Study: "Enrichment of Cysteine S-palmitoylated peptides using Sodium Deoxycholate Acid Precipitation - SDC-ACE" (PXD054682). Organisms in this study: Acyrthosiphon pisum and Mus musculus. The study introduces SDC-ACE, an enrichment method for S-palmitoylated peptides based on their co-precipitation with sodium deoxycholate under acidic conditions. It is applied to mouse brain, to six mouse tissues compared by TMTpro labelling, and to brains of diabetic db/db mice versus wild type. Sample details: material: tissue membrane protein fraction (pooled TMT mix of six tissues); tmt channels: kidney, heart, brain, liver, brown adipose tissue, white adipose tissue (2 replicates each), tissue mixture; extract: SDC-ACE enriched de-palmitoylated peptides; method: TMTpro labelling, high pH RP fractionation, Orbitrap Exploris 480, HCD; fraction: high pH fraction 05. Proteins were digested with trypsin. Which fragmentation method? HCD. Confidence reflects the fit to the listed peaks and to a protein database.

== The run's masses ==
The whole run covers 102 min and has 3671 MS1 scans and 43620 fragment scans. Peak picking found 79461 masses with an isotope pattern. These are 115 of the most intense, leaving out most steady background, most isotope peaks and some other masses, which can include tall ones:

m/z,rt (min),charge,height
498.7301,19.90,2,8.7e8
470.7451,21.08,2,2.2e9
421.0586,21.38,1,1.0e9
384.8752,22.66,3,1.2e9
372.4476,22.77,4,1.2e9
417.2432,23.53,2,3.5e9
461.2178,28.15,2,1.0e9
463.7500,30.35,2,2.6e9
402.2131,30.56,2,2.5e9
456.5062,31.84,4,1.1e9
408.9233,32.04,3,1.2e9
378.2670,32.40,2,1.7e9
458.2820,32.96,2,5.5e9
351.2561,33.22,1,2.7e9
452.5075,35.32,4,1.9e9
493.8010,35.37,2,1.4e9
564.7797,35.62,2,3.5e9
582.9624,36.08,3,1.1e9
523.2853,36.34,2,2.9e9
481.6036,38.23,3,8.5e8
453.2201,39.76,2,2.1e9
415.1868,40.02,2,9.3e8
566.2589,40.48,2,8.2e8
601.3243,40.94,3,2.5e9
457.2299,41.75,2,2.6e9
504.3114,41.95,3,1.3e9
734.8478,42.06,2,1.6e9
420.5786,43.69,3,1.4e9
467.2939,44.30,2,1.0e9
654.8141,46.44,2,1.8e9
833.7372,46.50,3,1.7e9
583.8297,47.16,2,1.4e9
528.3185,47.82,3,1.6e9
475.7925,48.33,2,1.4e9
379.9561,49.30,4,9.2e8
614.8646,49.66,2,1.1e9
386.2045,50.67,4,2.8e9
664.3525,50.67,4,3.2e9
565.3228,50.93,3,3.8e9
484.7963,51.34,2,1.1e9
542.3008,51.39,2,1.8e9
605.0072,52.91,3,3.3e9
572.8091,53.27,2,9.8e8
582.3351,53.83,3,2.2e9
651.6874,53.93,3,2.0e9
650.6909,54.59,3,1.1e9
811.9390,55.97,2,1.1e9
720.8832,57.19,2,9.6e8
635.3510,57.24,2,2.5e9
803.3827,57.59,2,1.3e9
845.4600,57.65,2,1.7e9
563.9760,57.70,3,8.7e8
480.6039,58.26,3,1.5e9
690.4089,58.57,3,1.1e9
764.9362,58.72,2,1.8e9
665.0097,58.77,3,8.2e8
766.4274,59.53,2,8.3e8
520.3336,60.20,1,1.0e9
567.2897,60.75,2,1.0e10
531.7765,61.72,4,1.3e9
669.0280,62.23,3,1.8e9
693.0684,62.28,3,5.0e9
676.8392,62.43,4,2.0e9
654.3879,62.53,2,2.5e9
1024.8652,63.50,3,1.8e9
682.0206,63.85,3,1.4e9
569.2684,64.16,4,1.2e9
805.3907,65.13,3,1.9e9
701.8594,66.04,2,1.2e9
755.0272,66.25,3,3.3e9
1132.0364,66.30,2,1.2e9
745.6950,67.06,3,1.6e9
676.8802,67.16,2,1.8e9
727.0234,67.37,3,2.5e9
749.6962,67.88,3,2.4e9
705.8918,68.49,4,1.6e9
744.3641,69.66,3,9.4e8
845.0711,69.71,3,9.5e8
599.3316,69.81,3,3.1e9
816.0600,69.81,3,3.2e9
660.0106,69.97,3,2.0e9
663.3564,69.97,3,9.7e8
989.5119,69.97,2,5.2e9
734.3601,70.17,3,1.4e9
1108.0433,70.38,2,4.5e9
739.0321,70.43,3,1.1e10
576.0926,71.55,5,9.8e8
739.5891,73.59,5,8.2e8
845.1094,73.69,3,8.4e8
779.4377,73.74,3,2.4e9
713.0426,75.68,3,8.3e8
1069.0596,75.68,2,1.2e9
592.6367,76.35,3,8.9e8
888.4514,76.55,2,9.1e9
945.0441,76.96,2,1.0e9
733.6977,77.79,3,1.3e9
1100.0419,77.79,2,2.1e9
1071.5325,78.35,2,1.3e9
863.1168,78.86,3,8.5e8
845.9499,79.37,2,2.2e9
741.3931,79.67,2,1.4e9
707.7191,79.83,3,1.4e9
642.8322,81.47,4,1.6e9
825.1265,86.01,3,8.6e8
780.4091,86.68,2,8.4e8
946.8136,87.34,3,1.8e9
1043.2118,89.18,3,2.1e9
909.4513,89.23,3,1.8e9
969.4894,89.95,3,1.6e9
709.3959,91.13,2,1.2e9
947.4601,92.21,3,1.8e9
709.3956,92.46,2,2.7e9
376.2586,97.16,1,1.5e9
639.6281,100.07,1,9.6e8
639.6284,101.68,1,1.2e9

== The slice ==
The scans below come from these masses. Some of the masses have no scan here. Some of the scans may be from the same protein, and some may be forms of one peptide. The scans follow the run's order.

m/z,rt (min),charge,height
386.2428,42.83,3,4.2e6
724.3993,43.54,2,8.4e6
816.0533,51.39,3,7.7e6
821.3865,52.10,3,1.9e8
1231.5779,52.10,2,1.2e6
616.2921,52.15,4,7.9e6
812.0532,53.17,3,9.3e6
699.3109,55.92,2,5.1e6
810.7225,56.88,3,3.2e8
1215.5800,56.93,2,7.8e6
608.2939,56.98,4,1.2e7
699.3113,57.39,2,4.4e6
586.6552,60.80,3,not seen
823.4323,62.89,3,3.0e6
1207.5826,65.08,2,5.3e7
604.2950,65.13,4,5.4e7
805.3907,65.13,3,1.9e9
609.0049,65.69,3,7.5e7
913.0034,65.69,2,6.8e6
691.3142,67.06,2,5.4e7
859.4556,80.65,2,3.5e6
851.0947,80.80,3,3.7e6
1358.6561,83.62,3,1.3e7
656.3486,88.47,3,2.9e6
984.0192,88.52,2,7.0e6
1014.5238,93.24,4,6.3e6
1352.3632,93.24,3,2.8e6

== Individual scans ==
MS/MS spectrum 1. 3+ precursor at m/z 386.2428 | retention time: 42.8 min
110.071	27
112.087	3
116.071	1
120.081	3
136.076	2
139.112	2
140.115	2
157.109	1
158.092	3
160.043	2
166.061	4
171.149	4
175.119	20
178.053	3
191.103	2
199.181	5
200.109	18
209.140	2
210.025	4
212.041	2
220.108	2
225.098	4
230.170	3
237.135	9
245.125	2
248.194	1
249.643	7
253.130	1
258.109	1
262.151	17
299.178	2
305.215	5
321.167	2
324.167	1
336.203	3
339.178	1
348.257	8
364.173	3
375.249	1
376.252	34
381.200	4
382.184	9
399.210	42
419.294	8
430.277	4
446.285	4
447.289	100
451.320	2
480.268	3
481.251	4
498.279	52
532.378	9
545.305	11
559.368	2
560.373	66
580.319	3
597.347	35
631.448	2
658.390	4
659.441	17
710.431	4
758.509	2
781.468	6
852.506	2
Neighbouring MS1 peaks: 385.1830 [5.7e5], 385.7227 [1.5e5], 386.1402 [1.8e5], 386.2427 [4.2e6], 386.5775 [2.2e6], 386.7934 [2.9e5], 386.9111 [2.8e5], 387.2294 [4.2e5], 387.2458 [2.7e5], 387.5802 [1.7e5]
What each peak is:
110.071: imm(H)
112.087: imm(R-NH3)
157.109: y_1-H2O
158.092: y_1-NH3
175.119: y_1
191.103: y_3-H2O++
200.109: y_3++
209.140: internal VH-CO
225.098: internal HS
237.135: internal VH
245.125: y_2-NH3
249.643: y_4++
262.151: y_2
299.178: y_5++
305.215: cleaved tag
324.167: internal VHS
336.203: internal VVH
348.257: a_1
376.252: b_1
381.200: y_3-H2O
382.184: y_3-NH3
399.210: y_3
419.294: a_2
447.289: b_2
480.268: y_4-H2O
481.251: y_4-NH3
498.279: y_4
532.378: a_3
560.373: b_3
580.319: y_5-NH3
597.347: y_5
631.448: a_4
659.441: b_4
710.431: y_6
758.509: b_5
781.468: y_7
Sequence: [+304.2071]-AAIVVHSR
Reliability: 99%

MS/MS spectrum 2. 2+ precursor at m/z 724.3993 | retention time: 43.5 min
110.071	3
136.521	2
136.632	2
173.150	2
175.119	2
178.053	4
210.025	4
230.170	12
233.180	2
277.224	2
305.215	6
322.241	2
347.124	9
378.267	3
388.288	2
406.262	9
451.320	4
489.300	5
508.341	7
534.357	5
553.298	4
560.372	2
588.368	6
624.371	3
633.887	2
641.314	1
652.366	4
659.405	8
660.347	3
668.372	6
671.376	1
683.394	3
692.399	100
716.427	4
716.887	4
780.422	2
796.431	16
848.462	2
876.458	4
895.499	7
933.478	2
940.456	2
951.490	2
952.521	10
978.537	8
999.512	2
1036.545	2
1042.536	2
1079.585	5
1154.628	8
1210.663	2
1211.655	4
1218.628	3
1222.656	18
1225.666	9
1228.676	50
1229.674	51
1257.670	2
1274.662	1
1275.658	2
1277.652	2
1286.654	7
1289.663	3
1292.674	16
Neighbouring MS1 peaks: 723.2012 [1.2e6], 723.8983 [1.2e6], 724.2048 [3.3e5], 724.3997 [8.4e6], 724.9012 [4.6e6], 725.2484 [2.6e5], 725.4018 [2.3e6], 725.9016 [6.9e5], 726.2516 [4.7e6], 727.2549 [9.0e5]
What each peak is:
305.215: cleaved tag
378.267: a_1
406.262: b_1
451.320: y_1
489.300: b_2-CH4SO
508.341: y_2
553.298: b_2
588.368: b_3-CH4SO
624.371: a_3
652.366: b_3
659.405: b_4-CH4SO
668.372: y_3
692.399: precursor-CH4SO++
716.427: b_5-CH4SO
780.422: b_5
796.431: y_5
876.458: b_6-CH4SO
895.499: y_6
933.478: b_7-CH4SO
940.456: b_6
978.537: y_7-CH4SO
1042.536: y_7
Sequence: [+304.2071]-TM[+15.9949]VAGC[+57.0215]GK[+304.2071]
Reliability: 90%

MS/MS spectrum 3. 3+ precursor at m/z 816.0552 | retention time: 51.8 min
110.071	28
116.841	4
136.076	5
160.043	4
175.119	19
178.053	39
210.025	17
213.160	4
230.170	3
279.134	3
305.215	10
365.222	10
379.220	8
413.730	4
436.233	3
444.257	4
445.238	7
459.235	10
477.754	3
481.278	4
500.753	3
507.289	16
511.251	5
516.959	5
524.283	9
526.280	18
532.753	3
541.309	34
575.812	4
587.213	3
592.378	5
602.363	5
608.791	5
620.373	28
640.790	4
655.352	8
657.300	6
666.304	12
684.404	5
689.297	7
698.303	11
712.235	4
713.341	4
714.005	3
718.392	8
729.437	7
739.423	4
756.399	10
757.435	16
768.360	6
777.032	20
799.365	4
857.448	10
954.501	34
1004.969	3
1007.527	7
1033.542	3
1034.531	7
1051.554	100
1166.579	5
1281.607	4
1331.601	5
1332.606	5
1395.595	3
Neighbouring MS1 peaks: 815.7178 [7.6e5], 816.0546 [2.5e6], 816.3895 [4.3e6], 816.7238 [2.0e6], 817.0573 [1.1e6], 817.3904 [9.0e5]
What each peak is:
110.071: imm(H)
175.119: y_1
305.215: cleaved tag
379.220: b_3++
444.257: y_4
459.235: b_4++
477.754: y_9++
507.289: b_1
511.251: internal PPTTN
524.283: y_5-NH3
526.280: y_10++
532.753: b_5++
541.309: y_5
592.378: a_2
602.363: b_2-H2O
620.373: b_2
640.790: b_7++
655.352: y_6
689.297: b_8-H2O++
698.303: b_8++
729.437: a_3
739.423: b_3-H2O
756.399: y_7
757.435: b_3
857.448: y_8
954.501: y_9
1033.542: y_10-H2O
1034.531: y_10-NH3
1051.554: y_10
1166.579: y_11
1281.607: y_12
1331.601: b_8-CH4SO
1332.606: b_8-CH4SO isotope
1395.595: b_8
Sequence: [+304.2071]-W[+15.9949]LHC[+57.0215]M[+15.9949]TDDPPTTNPPTAR
Reliability: 90%

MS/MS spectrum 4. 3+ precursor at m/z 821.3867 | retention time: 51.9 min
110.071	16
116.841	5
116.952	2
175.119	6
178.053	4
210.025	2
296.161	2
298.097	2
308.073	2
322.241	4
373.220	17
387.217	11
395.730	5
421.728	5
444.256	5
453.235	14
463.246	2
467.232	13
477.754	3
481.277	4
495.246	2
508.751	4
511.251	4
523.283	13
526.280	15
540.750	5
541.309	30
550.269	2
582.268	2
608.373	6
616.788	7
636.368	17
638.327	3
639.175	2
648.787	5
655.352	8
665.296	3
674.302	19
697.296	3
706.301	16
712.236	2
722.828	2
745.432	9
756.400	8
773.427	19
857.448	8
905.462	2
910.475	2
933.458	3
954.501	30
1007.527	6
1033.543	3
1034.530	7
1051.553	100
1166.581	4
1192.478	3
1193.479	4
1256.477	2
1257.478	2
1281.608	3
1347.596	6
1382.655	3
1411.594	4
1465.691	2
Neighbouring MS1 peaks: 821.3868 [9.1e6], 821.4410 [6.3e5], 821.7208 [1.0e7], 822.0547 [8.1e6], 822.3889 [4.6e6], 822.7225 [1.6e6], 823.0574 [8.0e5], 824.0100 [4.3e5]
Compared with scan 3, this peptide measures about 15.99 Da heavier. Shared peaks include scan 3's y_7, y_8, y_9, y_9++, y_10, y_10++, y_11 and y_12. Moved by the same mass, divided by the ion's charge: that scan's b_1 to 523.283, b_2 to 636.368, b_3 to 773.427, b_3++ to 387.217, b_4++ to 467.232.
What each peak is:
110.071: imm(H)
175.119: y_1
296.161: internal PPT
298.097: internal HC[+57.0215]
308.073: internal C[+57.0215]M[+15.9949]
387.217: b_3++
444.256: y_4
467.232: b_4++
477.754: y_9++
511.251: internal PPTTN
523.283: b_1
526.280: y_10++
540.750: b_5++
541.309: y_5
582.268: b_6-H2O++
608.373: a_2
636.368: b_2
638.327: y_6-NH3
648.787: b_7++
655.352: y_6
697.296: b_8-H2O++
706.301: b_8++
745.432: a_3
756.400: y_7
773.427: b_3
857.448: y_8
905.462: a_4
933.458: b_4
954.501: y_9
1033.543: y_10-H2O
1034.530: y_10-NH3
1051.553: y_10
1166.581: y_11
1281.608: y_12
1347.596: b_8-CH4SO
1382.655: y_13
1411.594: b_8
1465.691: y_14-CH4SO
Sequence: [+304.2071]-W[+31.9898]LHC[+57.0215]M[+15.9949]TDDPPTTNPPTAR
Reliability: 90%

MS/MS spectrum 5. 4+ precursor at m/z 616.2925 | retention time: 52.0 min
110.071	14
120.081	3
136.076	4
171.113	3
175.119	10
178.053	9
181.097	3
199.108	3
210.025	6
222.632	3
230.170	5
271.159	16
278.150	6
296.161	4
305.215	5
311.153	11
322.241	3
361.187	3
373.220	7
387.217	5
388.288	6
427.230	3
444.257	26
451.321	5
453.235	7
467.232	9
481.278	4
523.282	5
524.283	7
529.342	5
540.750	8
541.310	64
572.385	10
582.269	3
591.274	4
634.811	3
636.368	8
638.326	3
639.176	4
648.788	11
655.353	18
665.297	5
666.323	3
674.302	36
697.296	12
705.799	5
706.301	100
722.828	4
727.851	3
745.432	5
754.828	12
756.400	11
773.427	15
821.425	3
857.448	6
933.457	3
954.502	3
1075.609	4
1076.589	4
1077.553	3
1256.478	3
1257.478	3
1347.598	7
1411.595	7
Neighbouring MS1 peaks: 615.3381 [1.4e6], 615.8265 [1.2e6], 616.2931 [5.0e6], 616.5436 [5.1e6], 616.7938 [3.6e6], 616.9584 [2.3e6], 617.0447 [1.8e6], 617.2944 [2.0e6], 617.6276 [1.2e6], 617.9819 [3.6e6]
The same neutral mass as scan 4, in a different charge state and at about the same time. Shared peaks include that scan's b_8++, y_1, y_4, y_5, y_6, y_7, y_8 and y_9.
What each peak is:
110.071: imm(H)
171.113: internal PT-CO
175.119: y_1
181.097: internal PT-H2O
199.108: internal PT
222.632: y_4++
271.159: y_5++
278.150: internal PPT-H2O
296.161: internal PPT
305.215: cleaved tag
387.217: b_3++
427.230: y_4-NH3
444.257: y_4
467.232: b_4++
523.282: b_1
524.283: y_5-NH3
540.750: b_5++
541.310: y_5
582.269: b_6-H2O++
591.274: b_6++
636.368: b_2
638.326: y_6-NH3
648.788: b_7++
655.353: y_6
697.296: b_8-H2O++
706.301: b_8++
745.432: a_3
754.828: b_9++
756.400: y_7
773.427: b_3
857.448: y_8
933.457: b_4
954.502: y_9
1347.598: b_8-CH4SO
1411.595: b_8
Sequence: [+304.2071]-W[+31.9898]LHC[+57.0215]M[+15.9949]TDDPPTTNPPTAR
Reliability: 90%

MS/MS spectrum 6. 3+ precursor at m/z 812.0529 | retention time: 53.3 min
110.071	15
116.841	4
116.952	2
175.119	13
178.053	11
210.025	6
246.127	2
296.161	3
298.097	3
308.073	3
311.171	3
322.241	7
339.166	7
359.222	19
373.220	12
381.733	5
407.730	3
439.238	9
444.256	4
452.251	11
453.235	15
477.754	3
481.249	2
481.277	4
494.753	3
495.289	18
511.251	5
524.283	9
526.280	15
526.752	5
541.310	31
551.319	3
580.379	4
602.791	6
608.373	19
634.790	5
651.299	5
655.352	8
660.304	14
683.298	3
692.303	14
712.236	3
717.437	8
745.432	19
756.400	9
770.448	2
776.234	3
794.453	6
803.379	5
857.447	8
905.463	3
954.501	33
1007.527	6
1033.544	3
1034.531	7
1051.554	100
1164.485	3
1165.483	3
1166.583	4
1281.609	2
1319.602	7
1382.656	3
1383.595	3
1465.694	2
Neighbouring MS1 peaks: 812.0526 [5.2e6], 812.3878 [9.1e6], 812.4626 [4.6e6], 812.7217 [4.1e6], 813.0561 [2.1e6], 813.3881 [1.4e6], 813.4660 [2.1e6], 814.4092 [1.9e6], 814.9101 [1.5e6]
Compared with scan 3, this peptide measures about 12.01 Da lighter. The peaks in common include scan 3's y_7, y_8, y_9, y_9++, y_10, y_10++, y_11 and y_12. Moved by the same mass, divided by the ion's charge: scan 3's b_1 to 495.289, b_2 to 608.373, b_3 to 745.432, b_3++ to 373.220, b_4++ to 453.235.
What each peak is:
110.071: imm(H)
175.119: y_1
296.161: internal PPT
298.097: internal HC[+57.0215]
308.073: internal C[+57.0215]M[+15.9949]
373.220: b_3++
444.256: y_4
453.235: b_4++
477.754: y_9++
495.289: b_1
511.251: internal PPTTN
524.283: y_5-NH3
526.280: y_10++
526.752: b_5++
541.310: y_5
580.379: a_2
608.373: b_2
634.790: b_7++
655.352: y_6
683.298: b_8-H2O++
692.303: b_8++
717.437: a_3
745.432: b_3
756.400: y_7
857.447: y_8
905.463: b_4
954.501: y_9
1033.544: y_10-H2O
1034.531: y_10-NH3
1051.554: y_10
1166.583: y_11
1281.609: y_12
1319.602: b_8-CH4SO
1382.656: y_13
1383.595: b_8
1465.694: y_14-CH4SO
Sequence: [+304.2071]-W[+3.9949]LHC[+57.0215]M[+15.9949]TDDPPTTNPPTAR
Reliability: 90%

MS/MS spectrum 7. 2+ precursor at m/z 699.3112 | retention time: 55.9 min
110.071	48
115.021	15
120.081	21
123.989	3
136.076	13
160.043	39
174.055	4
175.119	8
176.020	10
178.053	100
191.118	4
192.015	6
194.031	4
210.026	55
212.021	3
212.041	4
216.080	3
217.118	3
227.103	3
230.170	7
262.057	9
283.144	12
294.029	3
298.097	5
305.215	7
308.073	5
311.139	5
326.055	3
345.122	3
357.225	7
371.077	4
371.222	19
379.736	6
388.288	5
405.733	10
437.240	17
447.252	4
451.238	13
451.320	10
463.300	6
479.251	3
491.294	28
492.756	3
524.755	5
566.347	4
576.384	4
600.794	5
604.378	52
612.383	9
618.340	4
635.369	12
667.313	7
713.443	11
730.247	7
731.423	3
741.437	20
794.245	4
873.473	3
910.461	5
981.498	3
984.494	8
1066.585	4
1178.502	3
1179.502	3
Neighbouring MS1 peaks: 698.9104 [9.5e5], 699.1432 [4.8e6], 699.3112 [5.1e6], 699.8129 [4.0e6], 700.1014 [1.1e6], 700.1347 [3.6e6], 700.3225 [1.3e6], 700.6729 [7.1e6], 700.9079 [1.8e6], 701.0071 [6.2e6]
What each peak is:
110.071: imm(H)
305.215: cleaved tag
451.238: b_4++
463.300: a_1
491.294: b_1
524.755: b_5++
576.384: a_2
604.378: b_2
667.313: precursor-CH4SO++
713.443: a_3
730.247: y_6-CH4SO
741.437: b_3
794.245: y_6
Sequence: [+304.2071]-WLHC[+57.0215]M[+15.9949]TDD
Reliability: 99%

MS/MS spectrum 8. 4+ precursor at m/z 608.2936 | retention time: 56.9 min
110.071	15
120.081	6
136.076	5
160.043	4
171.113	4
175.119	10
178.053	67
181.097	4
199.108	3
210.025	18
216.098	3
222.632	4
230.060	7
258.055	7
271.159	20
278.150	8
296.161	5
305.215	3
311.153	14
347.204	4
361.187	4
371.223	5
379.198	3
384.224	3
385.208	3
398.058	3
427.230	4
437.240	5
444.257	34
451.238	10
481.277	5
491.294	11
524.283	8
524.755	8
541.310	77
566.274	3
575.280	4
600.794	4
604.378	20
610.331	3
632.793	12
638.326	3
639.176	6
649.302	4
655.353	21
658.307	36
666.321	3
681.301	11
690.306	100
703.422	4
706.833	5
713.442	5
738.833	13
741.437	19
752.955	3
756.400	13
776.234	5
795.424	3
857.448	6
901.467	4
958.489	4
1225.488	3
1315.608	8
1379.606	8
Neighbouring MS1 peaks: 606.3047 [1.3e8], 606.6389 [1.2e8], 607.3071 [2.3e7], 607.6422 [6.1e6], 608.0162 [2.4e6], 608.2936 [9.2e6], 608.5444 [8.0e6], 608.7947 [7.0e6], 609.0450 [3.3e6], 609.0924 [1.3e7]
Compared with scan 3, the neutral mass is about 16.00 Da lighter. Shared peaks include scan 3's y_1, y_4, y_5, y_6, y_7 and y_8. Shifted by that mass, divided by the ion's charge: scan 3's b_1 to 491.294, b_2 to 604.378, b_3 to 741.437, b_3++ to 371.223, b_4++ to 451.238.
What each peak is:
110.071: imm(H)
171.113: internal PT-CO
175.119: y_1
181.097: internal PT-H2O
199.108: internal PT
216.098: internal TN
222.632: y_4++
271.159: y_5++
278.150: internal PPT-H2O
296.161: internal PPT
305.215: cleaved tag
347.204: y_3
371.223: b_3++
427.230: y_4-NH3
444.257: y_4
451.238: b_4++
491.294: b_1
524.283: y_5-NH3
524.755: b_5++
541.310: y_5
566.274: b_6-H2O++
575.280: b_6++
604.378: b_2
632.793: b_7++
638.326: y_6-NH3
655.353: y_6
681.301: b_8-H2O++
690.306: b_8++
713.442: a_3
738.833: b_9++
741.437: b_3
756.400: y_7
857.448: y_8
901.467: b_4
1315.608: b_8-CH4SO
1379.606: b_8
Sequence: [+304.2071]-WLHC[+57.0215]M[+15.9949]TDDPPTTNPPTAR
Reliability: 99%

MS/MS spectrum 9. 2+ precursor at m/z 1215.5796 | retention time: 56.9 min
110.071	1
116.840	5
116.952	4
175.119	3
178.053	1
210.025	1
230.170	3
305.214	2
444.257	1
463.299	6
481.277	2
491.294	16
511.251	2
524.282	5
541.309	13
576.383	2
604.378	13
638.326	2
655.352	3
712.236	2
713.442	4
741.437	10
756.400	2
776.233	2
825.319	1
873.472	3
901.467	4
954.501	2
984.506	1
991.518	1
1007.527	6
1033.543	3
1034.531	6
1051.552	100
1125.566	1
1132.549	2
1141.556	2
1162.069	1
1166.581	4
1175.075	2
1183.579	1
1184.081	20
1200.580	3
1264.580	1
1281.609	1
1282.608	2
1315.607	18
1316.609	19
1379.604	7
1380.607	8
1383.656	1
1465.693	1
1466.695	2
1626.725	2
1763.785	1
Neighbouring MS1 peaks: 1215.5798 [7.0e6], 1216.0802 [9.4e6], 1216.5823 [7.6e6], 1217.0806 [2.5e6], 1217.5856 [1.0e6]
Same neutral mass as scan 8, at another charge and at about the same time. The peaks in common include scan 8's b_3, b_4, b_8, y_1, y_4, y_5, y_6 and y_7.
What each peak is:
110.071: imm(H)
175.119: y_1
305.214: cleaved tag
444.257: y_4
463.299: a_1
491.294: b_1
511.251: internal PPTTN
524.282: y_5-NH3
541.309: y_5
576.383: a_2
604.378: b_2
638.326: y_6-NH3
655.352: y_6
713.442: a_3
741.437: b_3
756.400: y_7
873.472: a_4
901.467: b_4
954.501: y_9
984.506: b_5-CH4SO
1033.543: y_10-H2O
1034.531: y_10-NH3
1051.552: y_10
1166.581: y_11
1183.579: precursor-CH4SO++
1200.580: b_7-CH4SO
1264.580: b_7
1281.609: y_12
1282.608: y_12 isotope
1315.607: b_8-CH4SO
1316.609: b_8-CH4SO isotope
1379.604: b_8
1380.607: b_8 isotope
1465.693: y_14-CH4SO
1466.695: y_14-CH4SO isotope
Sequence: [+304.2071]-WLHC[+57.0215]M[+15.9949]TDDPPTTNPPTAR
Reliability: 99%

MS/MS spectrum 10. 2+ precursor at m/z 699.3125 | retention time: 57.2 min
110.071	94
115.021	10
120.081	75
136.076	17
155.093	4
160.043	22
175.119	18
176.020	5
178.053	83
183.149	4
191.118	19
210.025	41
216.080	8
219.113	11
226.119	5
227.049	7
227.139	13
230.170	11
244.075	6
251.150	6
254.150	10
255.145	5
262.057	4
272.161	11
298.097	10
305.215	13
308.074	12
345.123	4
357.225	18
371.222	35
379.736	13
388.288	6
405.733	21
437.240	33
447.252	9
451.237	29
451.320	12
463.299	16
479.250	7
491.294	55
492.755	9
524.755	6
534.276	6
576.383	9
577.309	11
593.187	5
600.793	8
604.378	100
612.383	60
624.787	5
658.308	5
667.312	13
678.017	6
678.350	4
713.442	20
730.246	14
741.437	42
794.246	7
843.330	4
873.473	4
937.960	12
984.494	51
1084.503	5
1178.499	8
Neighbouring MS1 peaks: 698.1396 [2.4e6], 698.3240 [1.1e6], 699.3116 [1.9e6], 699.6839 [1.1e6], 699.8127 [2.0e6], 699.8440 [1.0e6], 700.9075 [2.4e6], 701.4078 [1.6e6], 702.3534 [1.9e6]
Same precursor as scan 7. Shared peaks include scan 7's b_1, b_2, b_3, b_4++, b_5++ and y_6.
What each peak is:
110.071: imm(H)
305.215: cleaved tag
451.237: b_4++
463.299: a_1
491.294: b_1
524.755: b_5++
576.383: a_2
593.187: y_5-CH4SO
604.378: b_2
667.312: precursor-CH4SO++
713.442: a_3
730.246: y_6-CH4SO
741.437: b_3
794.246: y_6
843.330: y_7-CH4SO
Sequence: [+304.2071]-WLHC[+57.0215]M[+15.9949]TDD
Reliability: 98%

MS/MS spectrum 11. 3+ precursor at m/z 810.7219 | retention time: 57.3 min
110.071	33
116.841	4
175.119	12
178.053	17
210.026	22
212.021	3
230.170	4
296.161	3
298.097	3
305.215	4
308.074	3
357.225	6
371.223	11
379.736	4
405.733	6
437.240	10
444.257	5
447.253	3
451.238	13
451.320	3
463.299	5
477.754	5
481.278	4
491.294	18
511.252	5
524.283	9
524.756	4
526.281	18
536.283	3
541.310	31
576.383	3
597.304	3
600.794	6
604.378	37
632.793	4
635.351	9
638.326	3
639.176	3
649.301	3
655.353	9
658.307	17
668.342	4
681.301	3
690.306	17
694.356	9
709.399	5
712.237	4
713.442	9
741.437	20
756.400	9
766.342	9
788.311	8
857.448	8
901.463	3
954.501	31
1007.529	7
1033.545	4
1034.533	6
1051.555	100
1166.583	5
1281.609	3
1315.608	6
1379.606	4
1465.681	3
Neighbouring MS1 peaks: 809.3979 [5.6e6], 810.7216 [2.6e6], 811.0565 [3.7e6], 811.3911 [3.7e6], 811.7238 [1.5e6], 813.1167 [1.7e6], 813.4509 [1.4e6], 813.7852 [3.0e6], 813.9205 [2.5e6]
Same neutral mass as scan 9, at another charge and at about the same time. Shared peaks include that scan's y_4, y_5, y_6, y_7, y_9, y_10, y_11 and y_12.
What each peak is:
110.071: imm(H)
175.119: y_1
296.161: internal PPT
298.097: internal HC[+57.0215]
305.215: cleaved tag
308.074: internal C[+57.0215]M[+15.9949]
371.223: b_3++
444.257: y_4
451.238: b_4++
463.299: a_1
477.754: y_9++
491.294: b_1
511.252: internal PPTTN
524.283: y_5-NH3
524.756: b_5++
526.281: y_10++
541.310: y_5
576.383: a_2
604.378: b_2
632.793: b_7++
638.326: y_6-NH3
655.353: y_6
681.301: b_8-H2O++
690.306: b_8++
713.442: a_3
741.437: b_3
756.400: y_7
857.448: y_8
901.463: b_4
954.501: y_9
1033.545: y_10-H2O
1034.533: y_10-NH3
1051.555: y_10
1166.583: y_11
1281.609: y_12
1315.608: b_8-CH4SO
1379.606: b_8
Sequence: [+304.2071]-WLHC[+57.0215]M[+15.9949]TDDPPTTNPPTAR
Reliability: 99%

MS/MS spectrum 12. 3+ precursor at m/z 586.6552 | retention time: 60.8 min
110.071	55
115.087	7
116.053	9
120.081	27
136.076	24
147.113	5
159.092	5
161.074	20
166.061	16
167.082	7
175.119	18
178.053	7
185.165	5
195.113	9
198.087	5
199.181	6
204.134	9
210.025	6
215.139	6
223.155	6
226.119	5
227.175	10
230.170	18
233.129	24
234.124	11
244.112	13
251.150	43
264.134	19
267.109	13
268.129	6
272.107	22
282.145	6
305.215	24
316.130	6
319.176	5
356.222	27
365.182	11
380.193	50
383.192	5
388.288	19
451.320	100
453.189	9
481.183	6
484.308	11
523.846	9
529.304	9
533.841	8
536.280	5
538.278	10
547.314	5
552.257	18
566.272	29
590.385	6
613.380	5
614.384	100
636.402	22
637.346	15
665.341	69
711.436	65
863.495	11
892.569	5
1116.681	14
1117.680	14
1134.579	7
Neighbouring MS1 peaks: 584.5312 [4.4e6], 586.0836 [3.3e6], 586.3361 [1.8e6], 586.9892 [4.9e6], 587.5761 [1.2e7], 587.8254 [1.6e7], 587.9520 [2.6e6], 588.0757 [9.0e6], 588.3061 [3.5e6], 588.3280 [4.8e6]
What each peak is:
110.071: imm(H)
136.076: imm(Y)
159.092: imm(W)
195.113: internal PP
223.155: a_2
251.150: b_2
264.134: internal PPS-H2O
267.109: internal HE
282.145: internal PPS
305.215: cleaved tag
316.130: internal EW
356.222: y_3++
380.193: b_3
383.192: internal PPST
451.320: y_1
453.189: internal HEW
538.278: a_4
547.314: y_7++
552.257: internal HEWV
566.272: b_4
614.384: y_2
637.346: a_5
665.341: b_5
711.436: y_3
Sequence: IHEWVPPSTPYK[+304.2071]
Reliability: 99%

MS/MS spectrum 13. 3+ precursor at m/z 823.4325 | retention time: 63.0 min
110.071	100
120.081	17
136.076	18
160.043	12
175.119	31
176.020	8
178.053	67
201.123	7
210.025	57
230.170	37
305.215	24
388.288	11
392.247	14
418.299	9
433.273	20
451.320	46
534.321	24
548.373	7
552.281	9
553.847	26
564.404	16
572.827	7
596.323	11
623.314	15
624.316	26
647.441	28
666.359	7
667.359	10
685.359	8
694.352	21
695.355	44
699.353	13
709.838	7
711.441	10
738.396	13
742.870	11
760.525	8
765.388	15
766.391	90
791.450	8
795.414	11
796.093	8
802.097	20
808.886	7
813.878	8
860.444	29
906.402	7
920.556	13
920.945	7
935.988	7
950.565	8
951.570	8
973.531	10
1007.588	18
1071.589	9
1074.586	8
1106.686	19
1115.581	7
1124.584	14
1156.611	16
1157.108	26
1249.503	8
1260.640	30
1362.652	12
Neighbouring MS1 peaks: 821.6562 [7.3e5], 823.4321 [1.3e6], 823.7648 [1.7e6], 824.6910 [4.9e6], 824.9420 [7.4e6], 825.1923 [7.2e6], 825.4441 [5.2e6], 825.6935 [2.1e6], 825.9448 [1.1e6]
What each peak is:
110.071: imm(H)
305.215: cleaved tag
433.273: b_1
451.320: y_1
534.321: b_2
564.404: y_2
647.441: y_3-CH4SO
699.353: b_10++
711.441: y_3
742.870: b_11++
760.525: y_4-CH4SO
802.097: precursor-CH4SO+++
813.878: b_12-H2O++
860.444: b_5
920.556: y_5-CH4SO
973.531: b_6
1007.588: y_6-CH4SO
1071.589: y_6
1074.586: b_7
1260.640: b_9
Sequence: [+304.2071]-QTPNDLTGEHSC[+57.0215]IM[+15.9949]LK[+304.2071]
Reliability: 99%

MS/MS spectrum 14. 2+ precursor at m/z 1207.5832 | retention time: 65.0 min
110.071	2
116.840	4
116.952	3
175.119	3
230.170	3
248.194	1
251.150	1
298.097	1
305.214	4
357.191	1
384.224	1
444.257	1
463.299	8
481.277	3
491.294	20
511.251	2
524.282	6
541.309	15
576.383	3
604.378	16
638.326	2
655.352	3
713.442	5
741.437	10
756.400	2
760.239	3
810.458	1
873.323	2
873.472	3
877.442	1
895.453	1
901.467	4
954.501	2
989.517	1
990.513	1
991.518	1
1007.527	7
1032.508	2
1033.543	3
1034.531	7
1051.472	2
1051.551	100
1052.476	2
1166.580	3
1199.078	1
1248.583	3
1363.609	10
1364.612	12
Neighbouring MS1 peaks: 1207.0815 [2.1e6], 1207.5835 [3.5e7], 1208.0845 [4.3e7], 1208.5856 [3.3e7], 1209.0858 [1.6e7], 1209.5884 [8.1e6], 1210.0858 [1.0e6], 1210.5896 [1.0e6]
Against scan 11, the neutral mass is about 15.99 Da lighter. Recurring here: that scan's y_1, y_4, y_5, y_6, y_7, y_9, y_10 and y_11. Shifted by that mass: that scan's b_8 to 1363.609.
What each peak is:
110.071: imm(H)
175.119: y_1
251.150: internal LH
298.097: internal HC[+57.0215]
305.214: cleaved tag
444.257: y_4
463.299: a_1
491.294: b_1
511.251: internal PPTTN
524.282: y_5-NH3
541.309: y_5
576.383: a_2
604.378: b_2
638.326: y_6-NH3
655.352: y_6
713.442: a_3
741.437: b_3
756.400: y_7
873.472: a_4
901.467: b_4
954.501: y_9
1032.508: b_5
1033.543: y_10-H2O
1034.531: y_10-NH3
1051.551: y_10
1166.580: y_11
1199.078: precursor-NH3++
1248.583: b_7
1363.609: b_8
1364.612: b_8 isotope
Sequence: [+304.2071]-WLHC[+57.0215]MTDDPPTTNPPTAR
Reliability: 99%

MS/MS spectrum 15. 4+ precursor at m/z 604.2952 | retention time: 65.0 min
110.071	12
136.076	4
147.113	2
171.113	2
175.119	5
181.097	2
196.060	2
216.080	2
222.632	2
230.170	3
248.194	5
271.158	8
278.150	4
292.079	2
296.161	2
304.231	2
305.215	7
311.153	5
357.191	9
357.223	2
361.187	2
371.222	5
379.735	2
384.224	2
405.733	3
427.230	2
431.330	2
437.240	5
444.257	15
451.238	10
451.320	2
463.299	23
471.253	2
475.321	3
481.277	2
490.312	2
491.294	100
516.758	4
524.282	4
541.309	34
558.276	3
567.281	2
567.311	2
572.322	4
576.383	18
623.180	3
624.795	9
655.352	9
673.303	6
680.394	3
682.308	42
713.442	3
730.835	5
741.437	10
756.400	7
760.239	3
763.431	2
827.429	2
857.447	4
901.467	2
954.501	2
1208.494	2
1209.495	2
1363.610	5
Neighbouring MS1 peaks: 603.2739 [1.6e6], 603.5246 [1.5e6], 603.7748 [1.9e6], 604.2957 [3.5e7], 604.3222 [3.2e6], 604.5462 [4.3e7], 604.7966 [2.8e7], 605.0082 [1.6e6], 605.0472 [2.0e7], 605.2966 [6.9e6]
Same neutral mass as scan 14, at another charge and at about the same time. Recurring here: that scan's b_4, b_8, y_1, y_4, y_5, y_6, y_7 and y_9.
What each peak is:
110.071: imm(H)
175.119: y_1
222.632: y_4++
271.158: y_5++
278.150: internal PPT-H2O
292.079: internal C[+57.0215]M
296.161: internal PPT
305.215: cleaved tag
371.222: b_3++
427.230: y_4-NH3
444.257: y_4
451.238: b_4++
463.299: a_1
491.294: b_1
516.758: b_5++
524.282: y_5-NH3
541.309: y_5
558.276: b_6-H2O++
567.281: b_6++
576.383: a_2
624.795: b_7++
655.352: y_6
673.303: b_8-H2O++
682.308: b_8++
713.442: a_3
730.835: b_9++
741.437: b_3
756.400: y_7
857.447: y_8
901.467: b_4
954.501: y_9
1363.610: b_8
Sequence: [+304.2071]-WLHC[+57.0215]MTDDPPTTNPPTAR
Reliability: 99%

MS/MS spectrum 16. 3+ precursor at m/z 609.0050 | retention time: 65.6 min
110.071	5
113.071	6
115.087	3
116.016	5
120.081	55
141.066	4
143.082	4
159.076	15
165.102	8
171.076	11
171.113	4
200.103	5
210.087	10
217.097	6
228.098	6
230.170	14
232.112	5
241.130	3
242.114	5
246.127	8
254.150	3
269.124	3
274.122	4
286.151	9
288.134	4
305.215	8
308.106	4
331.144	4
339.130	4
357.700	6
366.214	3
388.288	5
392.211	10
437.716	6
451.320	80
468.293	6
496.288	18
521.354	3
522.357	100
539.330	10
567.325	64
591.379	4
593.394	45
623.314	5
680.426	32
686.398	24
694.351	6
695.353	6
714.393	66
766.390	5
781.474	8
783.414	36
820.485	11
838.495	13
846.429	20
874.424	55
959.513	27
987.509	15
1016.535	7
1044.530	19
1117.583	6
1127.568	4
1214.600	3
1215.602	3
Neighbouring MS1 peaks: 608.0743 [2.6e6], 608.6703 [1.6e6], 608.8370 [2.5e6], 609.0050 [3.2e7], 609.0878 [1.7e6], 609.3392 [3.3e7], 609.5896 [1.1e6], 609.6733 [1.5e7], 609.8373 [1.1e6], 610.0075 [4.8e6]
What each peak is:
115.087: internal AA-CO
120.081: imm(F)
141.066: internal GT-H2O
143.082: internal AA
159.076: internal GT
171.113: internal LG
246.127: internal C[+57.0215]L-CO
269.124: b_2-NH3
274.122: internal C[+57.0215]L
286.151: b_2
305.215: cleaved tag
308.106: internal FC[+57.0215]
331.144: internal C[+57.0215]LG
357.700: b_6++
437.716: b_7++
451.320: y_1
468.293: a_4
496.288: b_4
522.357: y_2
539.330: a_5
567.325: b_5
593.394: y_3
680.426: y_4
686.398: a_6
714.393: b_6
781.474: y_5
820.485: y_6-H2O
838.495: y_6
846.429: a_7
874.424: b_7
959.513: a_8
987.509: b_8
1016.535: a_9
1044.530: b_9
1127.568: b_10-H2O
1214.600: b_11-H2O
1215.602: b_11-H2O isotope
Sequence: REPLAFC[+57.0215]LGTSAAK[+304.2071]
Reliability: 99%

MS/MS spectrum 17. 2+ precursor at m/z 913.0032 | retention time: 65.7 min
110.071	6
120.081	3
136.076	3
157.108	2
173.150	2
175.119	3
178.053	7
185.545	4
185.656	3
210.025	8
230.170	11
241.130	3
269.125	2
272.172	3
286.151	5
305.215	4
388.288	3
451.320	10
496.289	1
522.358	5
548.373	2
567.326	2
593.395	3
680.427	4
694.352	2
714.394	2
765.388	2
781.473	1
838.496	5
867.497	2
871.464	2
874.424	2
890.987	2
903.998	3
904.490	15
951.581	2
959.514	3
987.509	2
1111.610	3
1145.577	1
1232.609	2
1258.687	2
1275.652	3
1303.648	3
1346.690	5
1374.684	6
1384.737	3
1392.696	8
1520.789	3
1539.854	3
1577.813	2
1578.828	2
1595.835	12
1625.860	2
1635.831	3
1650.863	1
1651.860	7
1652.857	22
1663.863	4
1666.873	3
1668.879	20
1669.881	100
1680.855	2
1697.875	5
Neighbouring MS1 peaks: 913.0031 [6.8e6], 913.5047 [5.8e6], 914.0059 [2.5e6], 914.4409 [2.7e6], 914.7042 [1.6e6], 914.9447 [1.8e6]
The same neutral mass as scan 16, at another charge and at about the same time. Recurring here: scan 16's b_7, b_8, y_1, y_2, y_3, y_4, y_5 and y_6.
What each peak is:
120.081: imm(F)
269.125: b_2-NH3
286.151: b_2
305.215: cleaved tag
451.320: y_1
496.289: b_4
522.358: y_2
567.326: b_5
593.395: y_3
680.427: y_4
714.394: b_6
781.473: y_5
838.496: y_6
874.424: b_7
903.998: precursor-H2O++
904.490: precursor-NH3++
951.581: y_7
959.514: a_8
987.509: b_8
1111.610: y_8
1145.577: b_10
1232.609: b_11
1258.687: y_9
1275.652: a_12
1303.648: b_12
1346.690: a_13
1374.684: b_13
1539.854: y_12
1651.860: y_13-NH3
Sequence: REPLAFC[+57.0215]LGTSAAK[+304.2071]
Reliability: 99%

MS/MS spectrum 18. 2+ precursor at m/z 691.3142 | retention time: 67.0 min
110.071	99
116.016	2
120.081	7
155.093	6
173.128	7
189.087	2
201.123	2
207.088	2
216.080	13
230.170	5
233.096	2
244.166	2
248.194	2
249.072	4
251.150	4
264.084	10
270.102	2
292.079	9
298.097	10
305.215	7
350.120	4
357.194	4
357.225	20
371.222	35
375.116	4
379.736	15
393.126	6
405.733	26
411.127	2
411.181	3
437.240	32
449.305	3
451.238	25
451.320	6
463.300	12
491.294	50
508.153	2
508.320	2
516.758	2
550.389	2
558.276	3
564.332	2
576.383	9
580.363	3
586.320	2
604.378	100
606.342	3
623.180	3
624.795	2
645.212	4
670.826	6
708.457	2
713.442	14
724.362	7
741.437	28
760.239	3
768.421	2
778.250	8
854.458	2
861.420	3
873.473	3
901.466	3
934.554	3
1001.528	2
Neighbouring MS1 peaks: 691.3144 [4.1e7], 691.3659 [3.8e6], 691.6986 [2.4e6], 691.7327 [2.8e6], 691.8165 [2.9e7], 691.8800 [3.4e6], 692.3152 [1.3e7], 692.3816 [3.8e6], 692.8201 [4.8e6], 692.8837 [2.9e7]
Compared with scan 7, this peptide measures about 15.99 Da lighter. Shared peaks include that scan's b_1, b_2, b_3 and b_4++. Shifted by that mass, divided by the ion's charge: that scan's b_5++ to 516.758, y_6 to 778.250.
What each peak is:
110.071: imm(H)
233.096: internal MT
249.072: y_2
251.150: internal LH
264.084: internal C[+57.0215]M-CO
270.102: internal HC[+57.0215]-CO
292.079: internal C[+57.0215]M
298.097: internal HC[+57.0215]
305.215: cleaved tag
350.120: y_3
375.116: internal C[+57.0215]MT-H2O
393.126: internal C[+57.0215]MT
411.181: internal LHC[+57.0215]
451.238: b_4++
463.300: a_1
491.294: b_1
508.153: internal C[+57.0215]MTD
516.758: b_5++
558.276: b_6-H2O++
576.383: a_2
604.378: b_2
623.180: y_5-H2O
624.795: b_7++
713.442: a_3
741.437: b_3
760.239: y_6-H2O
778.250: y_6
873.473: a_4
901.466: b_4
Sequence: [+304.2071]-WLHC[+57.0215]MTDD
Reliability: 99%

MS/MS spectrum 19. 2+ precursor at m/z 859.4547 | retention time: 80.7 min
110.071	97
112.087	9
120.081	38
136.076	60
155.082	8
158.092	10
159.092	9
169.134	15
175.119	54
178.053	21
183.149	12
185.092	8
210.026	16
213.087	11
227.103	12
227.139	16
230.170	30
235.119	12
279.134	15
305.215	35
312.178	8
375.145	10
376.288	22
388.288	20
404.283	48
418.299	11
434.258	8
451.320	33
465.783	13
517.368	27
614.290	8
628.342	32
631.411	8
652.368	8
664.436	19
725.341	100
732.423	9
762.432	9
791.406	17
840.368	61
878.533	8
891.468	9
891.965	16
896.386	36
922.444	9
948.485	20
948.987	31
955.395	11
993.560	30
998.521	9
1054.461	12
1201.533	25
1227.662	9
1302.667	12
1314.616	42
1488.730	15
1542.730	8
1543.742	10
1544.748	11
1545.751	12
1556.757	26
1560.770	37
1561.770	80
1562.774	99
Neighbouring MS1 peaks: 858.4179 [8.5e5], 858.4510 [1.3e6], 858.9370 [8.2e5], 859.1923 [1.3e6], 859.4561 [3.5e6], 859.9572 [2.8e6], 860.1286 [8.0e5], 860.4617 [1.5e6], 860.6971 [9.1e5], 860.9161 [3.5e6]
What each peak is:
112.087: imm(R-NH3)
120.081: imm(F)
136.076: imm(Y)
158.092: y_1-NH3
175.119: y_1
305.215: cleaved tag
375.145: y_3-NH3
376.288: a_1
404.283: b_1
517.368: b_2
664.436: b_3
725.341: y_6
840.368: y_7
878.533: b_5
955.395: y_8
993.560: b_6
1054.461: y_9
1201.533: y_10
1227.662: b_8
1314.616: y_11
Sequence: [+304.2071]-VIFVDDYAVGC[+57.0215]R
Reliability: 90%

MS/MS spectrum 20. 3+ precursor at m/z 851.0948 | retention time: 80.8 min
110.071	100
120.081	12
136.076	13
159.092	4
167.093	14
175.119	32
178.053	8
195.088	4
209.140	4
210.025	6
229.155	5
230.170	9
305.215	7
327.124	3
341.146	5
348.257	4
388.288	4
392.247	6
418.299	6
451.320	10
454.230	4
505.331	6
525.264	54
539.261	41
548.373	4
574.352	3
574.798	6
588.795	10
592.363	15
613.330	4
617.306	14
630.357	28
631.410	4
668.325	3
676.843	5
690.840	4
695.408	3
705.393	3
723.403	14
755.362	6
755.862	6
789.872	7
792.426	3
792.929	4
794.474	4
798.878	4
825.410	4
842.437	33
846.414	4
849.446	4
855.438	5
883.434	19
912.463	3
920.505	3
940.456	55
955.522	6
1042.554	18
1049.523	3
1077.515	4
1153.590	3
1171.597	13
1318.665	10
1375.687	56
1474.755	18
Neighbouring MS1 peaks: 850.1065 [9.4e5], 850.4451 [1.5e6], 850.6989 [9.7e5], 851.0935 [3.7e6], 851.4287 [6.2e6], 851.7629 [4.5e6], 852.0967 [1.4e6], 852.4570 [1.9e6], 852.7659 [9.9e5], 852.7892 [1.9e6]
What each peak is:
110.071: imm(H)
120.081: imm(F)
167.093: internal GH-CO
175.119: y_1
195.088: internal GH
305.215: cleaved tag
341.146: internal PDQ
392.247: b_1
454.230: internal LPDQ
505.331: b_2
539.261: b_7++
574.352: b_3-H2O
588.795: b_8++
592.363: b_3
613.330: y_5-NH3
617.306: b_9++
630.357: y_5
668.325: internal PDQLVD
690.840: b_10++
695.408: a_4
705.393: b_4-H2O
723.403: b_4
755.362: b_11++
755.862: b_11++ isotope
789.872: b_12-H2O++
798.878: b_12++
825.410: y_7-NH3
842.437: y_7
846.414: b_13-H2O++
855.438: a_5
883.434: b_5
912.463: a_6
940.456: b_6
955.522: y_8
1042.554: y_9
1049.523: a_7
1077.515: b_7
1153.590: y_10-H2O
1171.597: y_10
1318.665: y_11
1375.687: y_12
1474.755: y_13
Sequence: [+304.2071]-SLSMC[+57.0215]GHVGFESLPDQLVDR
Reliability: 99%

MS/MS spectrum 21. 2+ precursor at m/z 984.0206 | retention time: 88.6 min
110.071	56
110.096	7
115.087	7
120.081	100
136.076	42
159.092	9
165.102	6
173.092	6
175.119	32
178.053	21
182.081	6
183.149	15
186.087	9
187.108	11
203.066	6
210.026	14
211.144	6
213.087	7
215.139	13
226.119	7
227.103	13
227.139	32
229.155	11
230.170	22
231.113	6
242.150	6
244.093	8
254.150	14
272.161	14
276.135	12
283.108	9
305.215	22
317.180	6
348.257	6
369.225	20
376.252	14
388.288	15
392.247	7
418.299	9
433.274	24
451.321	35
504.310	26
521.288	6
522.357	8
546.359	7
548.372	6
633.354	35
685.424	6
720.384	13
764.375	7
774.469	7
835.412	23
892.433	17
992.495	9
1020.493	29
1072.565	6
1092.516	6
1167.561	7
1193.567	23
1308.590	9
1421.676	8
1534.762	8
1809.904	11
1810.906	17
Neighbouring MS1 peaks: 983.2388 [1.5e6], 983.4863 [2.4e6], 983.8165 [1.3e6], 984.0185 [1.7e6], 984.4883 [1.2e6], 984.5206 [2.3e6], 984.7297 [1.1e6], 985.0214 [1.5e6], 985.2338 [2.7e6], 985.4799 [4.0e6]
What each peak is:
175.119: y_1
305.215: cleaved tag
433.274: b_1
546.359: b_2
774.469: b_4
1092.516: y_9
1193.567: y_10
1308.590: y_11
1421.676: y_12
1534.762: y_13
Sequence: [+304.2071]-QLLDTIAAC[+57.0215]EEMLR
Reliability: 90%

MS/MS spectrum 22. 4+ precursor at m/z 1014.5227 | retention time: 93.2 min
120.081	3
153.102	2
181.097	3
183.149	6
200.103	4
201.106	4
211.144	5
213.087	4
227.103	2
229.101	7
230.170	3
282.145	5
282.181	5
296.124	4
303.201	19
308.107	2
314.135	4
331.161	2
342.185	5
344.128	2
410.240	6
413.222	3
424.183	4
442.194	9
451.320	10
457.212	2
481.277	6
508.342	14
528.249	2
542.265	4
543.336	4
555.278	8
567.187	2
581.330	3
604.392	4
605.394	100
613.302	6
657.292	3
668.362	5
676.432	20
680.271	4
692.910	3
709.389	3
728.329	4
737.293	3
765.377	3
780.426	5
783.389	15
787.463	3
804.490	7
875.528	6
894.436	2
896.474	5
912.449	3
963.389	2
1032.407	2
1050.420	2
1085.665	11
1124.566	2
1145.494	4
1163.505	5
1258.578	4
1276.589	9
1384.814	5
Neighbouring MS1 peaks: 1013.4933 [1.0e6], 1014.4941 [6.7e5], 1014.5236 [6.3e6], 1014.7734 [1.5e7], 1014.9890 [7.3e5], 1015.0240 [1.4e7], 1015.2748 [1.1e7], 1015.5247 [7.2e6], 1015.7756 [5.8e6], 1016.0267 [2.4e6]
What each peak is:
120.081: imm(F)
183.149: internal LP-CO
200.103: internal AQ
201.106: internal PM-CO
211.144: internal LP
213.087: internal PD
227.103: internal PE
229.101: internal PM
282.181: internal PLA
296.124: internal PES-H2O
303.201: y_3++
308.107: b_2
314.135: internal PES
342.185: internal PML
344.128: internal DPM
410.240: internal PLAQ
413.222: internal PMLA
442.194: internal PDTQ
451.320: y_1
457.212: internal LDPM
481.277: internal PLAQA
508.342: y_2
542.265: internal PMLAE
543.336: y_8++
555.278: internal PDTQL
567.187: b_5
581.330: internal PTTPLA
605.394: y_3
613.302: internal PMLAEA
668.362: internal PDTQLL
676.432: y_4
680.271: b_6
692.910: y_11++
737.293: b_7
787.463: y_5-NH3
804.490: y_5
875.528: y_6
963.389: b_9
1032.407: b_10-H2O
1050.420: b_10
1085.665: y_8
1145.494: b_11-H2O
1163.505: b_11
1258.578: b_12-H2O
1276.589: b_12
1384.814: y_11
Sequence: FC[+57.0215]SGDLGPESILPDTQLLDPMLAEAPTTPLAQAPGK[+304.2071]
Reliability: 90%

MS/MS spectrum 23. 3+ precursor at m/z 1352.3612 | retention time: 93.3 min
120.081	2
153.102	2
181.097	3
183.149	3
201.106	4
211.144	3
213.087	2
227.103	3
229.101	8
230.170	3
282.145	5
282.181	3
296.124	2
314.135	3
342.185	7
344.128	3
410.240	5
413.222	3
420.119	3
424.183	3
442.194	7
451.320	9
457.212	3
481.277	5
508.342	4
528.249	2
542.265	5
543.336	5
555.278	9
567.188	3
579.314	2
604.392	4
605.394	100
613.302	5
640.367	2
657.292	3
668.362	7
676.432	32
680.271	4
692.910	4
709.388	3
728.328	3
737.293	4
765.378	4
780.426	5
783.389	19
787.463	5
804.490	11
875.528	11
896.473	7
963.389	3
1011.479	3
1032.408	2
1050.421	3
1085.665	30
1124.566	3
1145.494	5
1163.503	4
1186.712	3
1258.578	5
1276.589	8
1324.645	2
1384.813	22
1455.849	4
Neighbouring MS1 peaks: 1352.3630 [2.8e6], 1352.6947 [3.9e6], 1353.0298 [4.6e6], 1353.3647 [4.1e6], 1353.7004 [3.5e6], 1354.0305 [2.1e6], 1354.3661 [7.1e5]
Same neutral mass as scan 22, in a different charge state and at about the same time. Shared peaks include that scan's y_3, y_4, y_5, y_6, y_8, y_8++, y_11 and y_11++.
What each peak is:
120.081: imm(F)
183.149: internal LP-CO
201.106: internal PM-CO
211.144: internal LP
213.087: internal PD
227.103: internal PE
229.101: internal PM
282.181: internal PLA
296.124: internal PES-H2O
314.135: internal PES
342.185: internal PML
344.128: internal DPM
410.240: internal PLAQ
413.222: internal PMLA
420.119: internal C[+57.0215]SGD
442.194: internal PDTQ
451.320: y_1
457.212: internal LDPM
481.277: internal PLAQA
508.342: y_2
542.265: internal PMLAE
543.336: y_8++
555.278: internal PDTQL
567.188: b_5
605.394: y_3
613.302: internal PMLAEA
668.362: internal PDTQLL
676.432: y_4
680.271: b_6
692.910: y_11++
737.293: b_7
787.463: y_5-NH3
804.490: y_5
875.528: y_6
963.389: b_9
1032.408: b_10-H2O
1050.421: b_10
1085.665: y_8
1145.494: b_11-H2O
1163.503: b_11
1186.712: y_9
1258.578: b_12-H2O
1276.589: b_12
1384.813: y_11
1455.849: y_12
Sequence: FC[+57.0215]SGDLGPESILPDTQLLDPMLAEAPTTPLAQAPGK[+304.2071]
Reliability: 90%

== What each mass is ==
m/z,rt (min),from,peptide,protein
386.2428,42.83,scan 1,[+304.2071]-AAIVVHSR,Slc27a1 (or a close relative)
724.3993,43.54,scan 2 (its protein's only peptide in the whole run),[+304.2071]-TM[+15.9949]VAGC[+57.0215]GK[+304.2071],Cd151 (rests on one peptide)
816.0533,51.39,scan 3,[+304.2071]-W[+15.9949]LHC[+57.0215]M[+15.9949]TDDPPTTNPPTAR,Ndufa12
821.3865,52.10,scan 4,[+304.2071]-W[+31.9898]LHC[+57.0215]M[+15.9949]TDDPPTTNPPTAR,Ndufa12
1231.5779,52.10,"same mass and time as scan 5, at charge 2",[+304.2071]-W[+31.9898]LHC[+57.0215]M[+15.9949]TDDPPTTNPPTAR,Ndufa12
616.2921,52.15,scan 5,[+304.2071]-W[+31.9898]LHC[+57.0215]M[+15.9949]TDDPPTTNPPTAR,Ndufa12
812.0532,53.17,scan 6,[+304.2071]-W[+3.9949]LHC[+57.0215]M[+15.9949]TDDPPTTNPPTAR,Ndufa12
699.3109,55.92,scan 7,[+304.2071]-WLHC[+57.0215]M[+15.9949]TDD,Ndufa12
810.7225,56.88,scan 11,[+304.2071]-WLHC[+57.0215]M[+15.9949]TDDPPTTNPPTAR,Ndufa12
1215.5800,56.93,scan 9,[+304.2071]-WLHC[+57.0215]M[+15.9949]TDDPPTTNPPTAR,Ndufa12
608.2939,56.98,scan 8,[+304.2071]-WLHC[+57.0215]M[+15.9949]TDDPPTTNPPTAR,Ndufa12
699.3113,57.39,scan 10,[+304.2071]-WLHC[+57.0215]M[+15.9949]TDD,Ndufa12
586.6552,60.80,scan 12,IHEWVPPSTPYK[+304.2071],Ndufa12
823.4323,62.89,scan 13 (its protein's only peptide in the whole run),[+304.2071]-QTPNDLTGEHSC[+57.0215]IM[+15.9949]LK[+304.2071],Nat10 (rests on one peptide)
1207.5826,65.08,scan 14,[+304.2071]-WLHC[+57.0215]MTDDPPTTNPPTAR,Ndufa12
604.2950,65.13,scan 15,[+304.2071]-WLHC[+57.0215]MTDDPPTTNPPTAR,Ndufa12
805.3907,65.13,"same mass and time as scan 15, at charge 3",[+304.2071]-WLHC[+57.0215]MTDDPPTTNPPTAR,Ndufa12
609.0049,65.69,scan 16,REPLAFC[+57.0215]LGTSAAK[+304.2071],Slc27a1
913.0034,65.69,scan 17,REPLAFC[+57.0215]LGTSAAK[+304.2071],Slc27a1
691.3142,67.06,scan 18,[+304.2071]-WLHC[+57.0215]MTDD,Ndufa12
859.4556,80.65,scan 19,[+304.2071]-VIFVDDYAVGC[+57.0215]R,Birc6
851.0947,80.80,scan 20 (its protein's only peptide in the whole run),[+304.2071]-SLSMC[+57.0215]GHVGFESLPDQLVDR,Septin10 (rests on one peptide)
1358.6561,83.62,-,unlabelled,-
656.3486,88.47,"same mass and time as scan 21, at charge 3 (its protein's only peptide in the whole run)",[+304.2071]-QLLDTIAAC[+57.0215]EEMLR,Uncharacterized protein C1orf122 homolog (B1ARW8) (rests on one peptide)
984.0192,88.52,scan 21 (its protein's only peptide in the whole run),[+304.2071]-QLLDTIAAC[+57.0215]EEMLR,Uncharacterized protein C1orf122 homolog (B1ARW8) (rests on one peptide)
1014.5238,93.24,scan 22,FC[+57.0215]SGDLGPESILPDTQLLDPMLAEAPTTPLAQAPGK[+304.2071],Slc27a1
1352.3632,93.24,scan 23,FC[+57.0215]SGDLGPESILPDTQLLDPMLAEAPTTPLAQAPGK[+304.2071],Slc27a1

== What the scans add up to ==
- Scans 1, 16, 17, 22 and 23: 3 peptides of Long-chain fatty acid transport protein 1 (Slc27a1, Q60714). These scans cover residues 164-177, 203-238 and 258-265 of its 646 residues. 1 of the peptides could also come from a close relative.
- Scans 3, 4, 5, 6, 7, 8, 9, 10, 11, 12, 14, 15 and 18: 3 peptides of NADH dehydrogenase [ubiquinone] 1 alpha subcomplex subunit 12 (Ndufa12, Q7TMF3). These scans cover residues 89-106 and 134-145 of its 145 residues.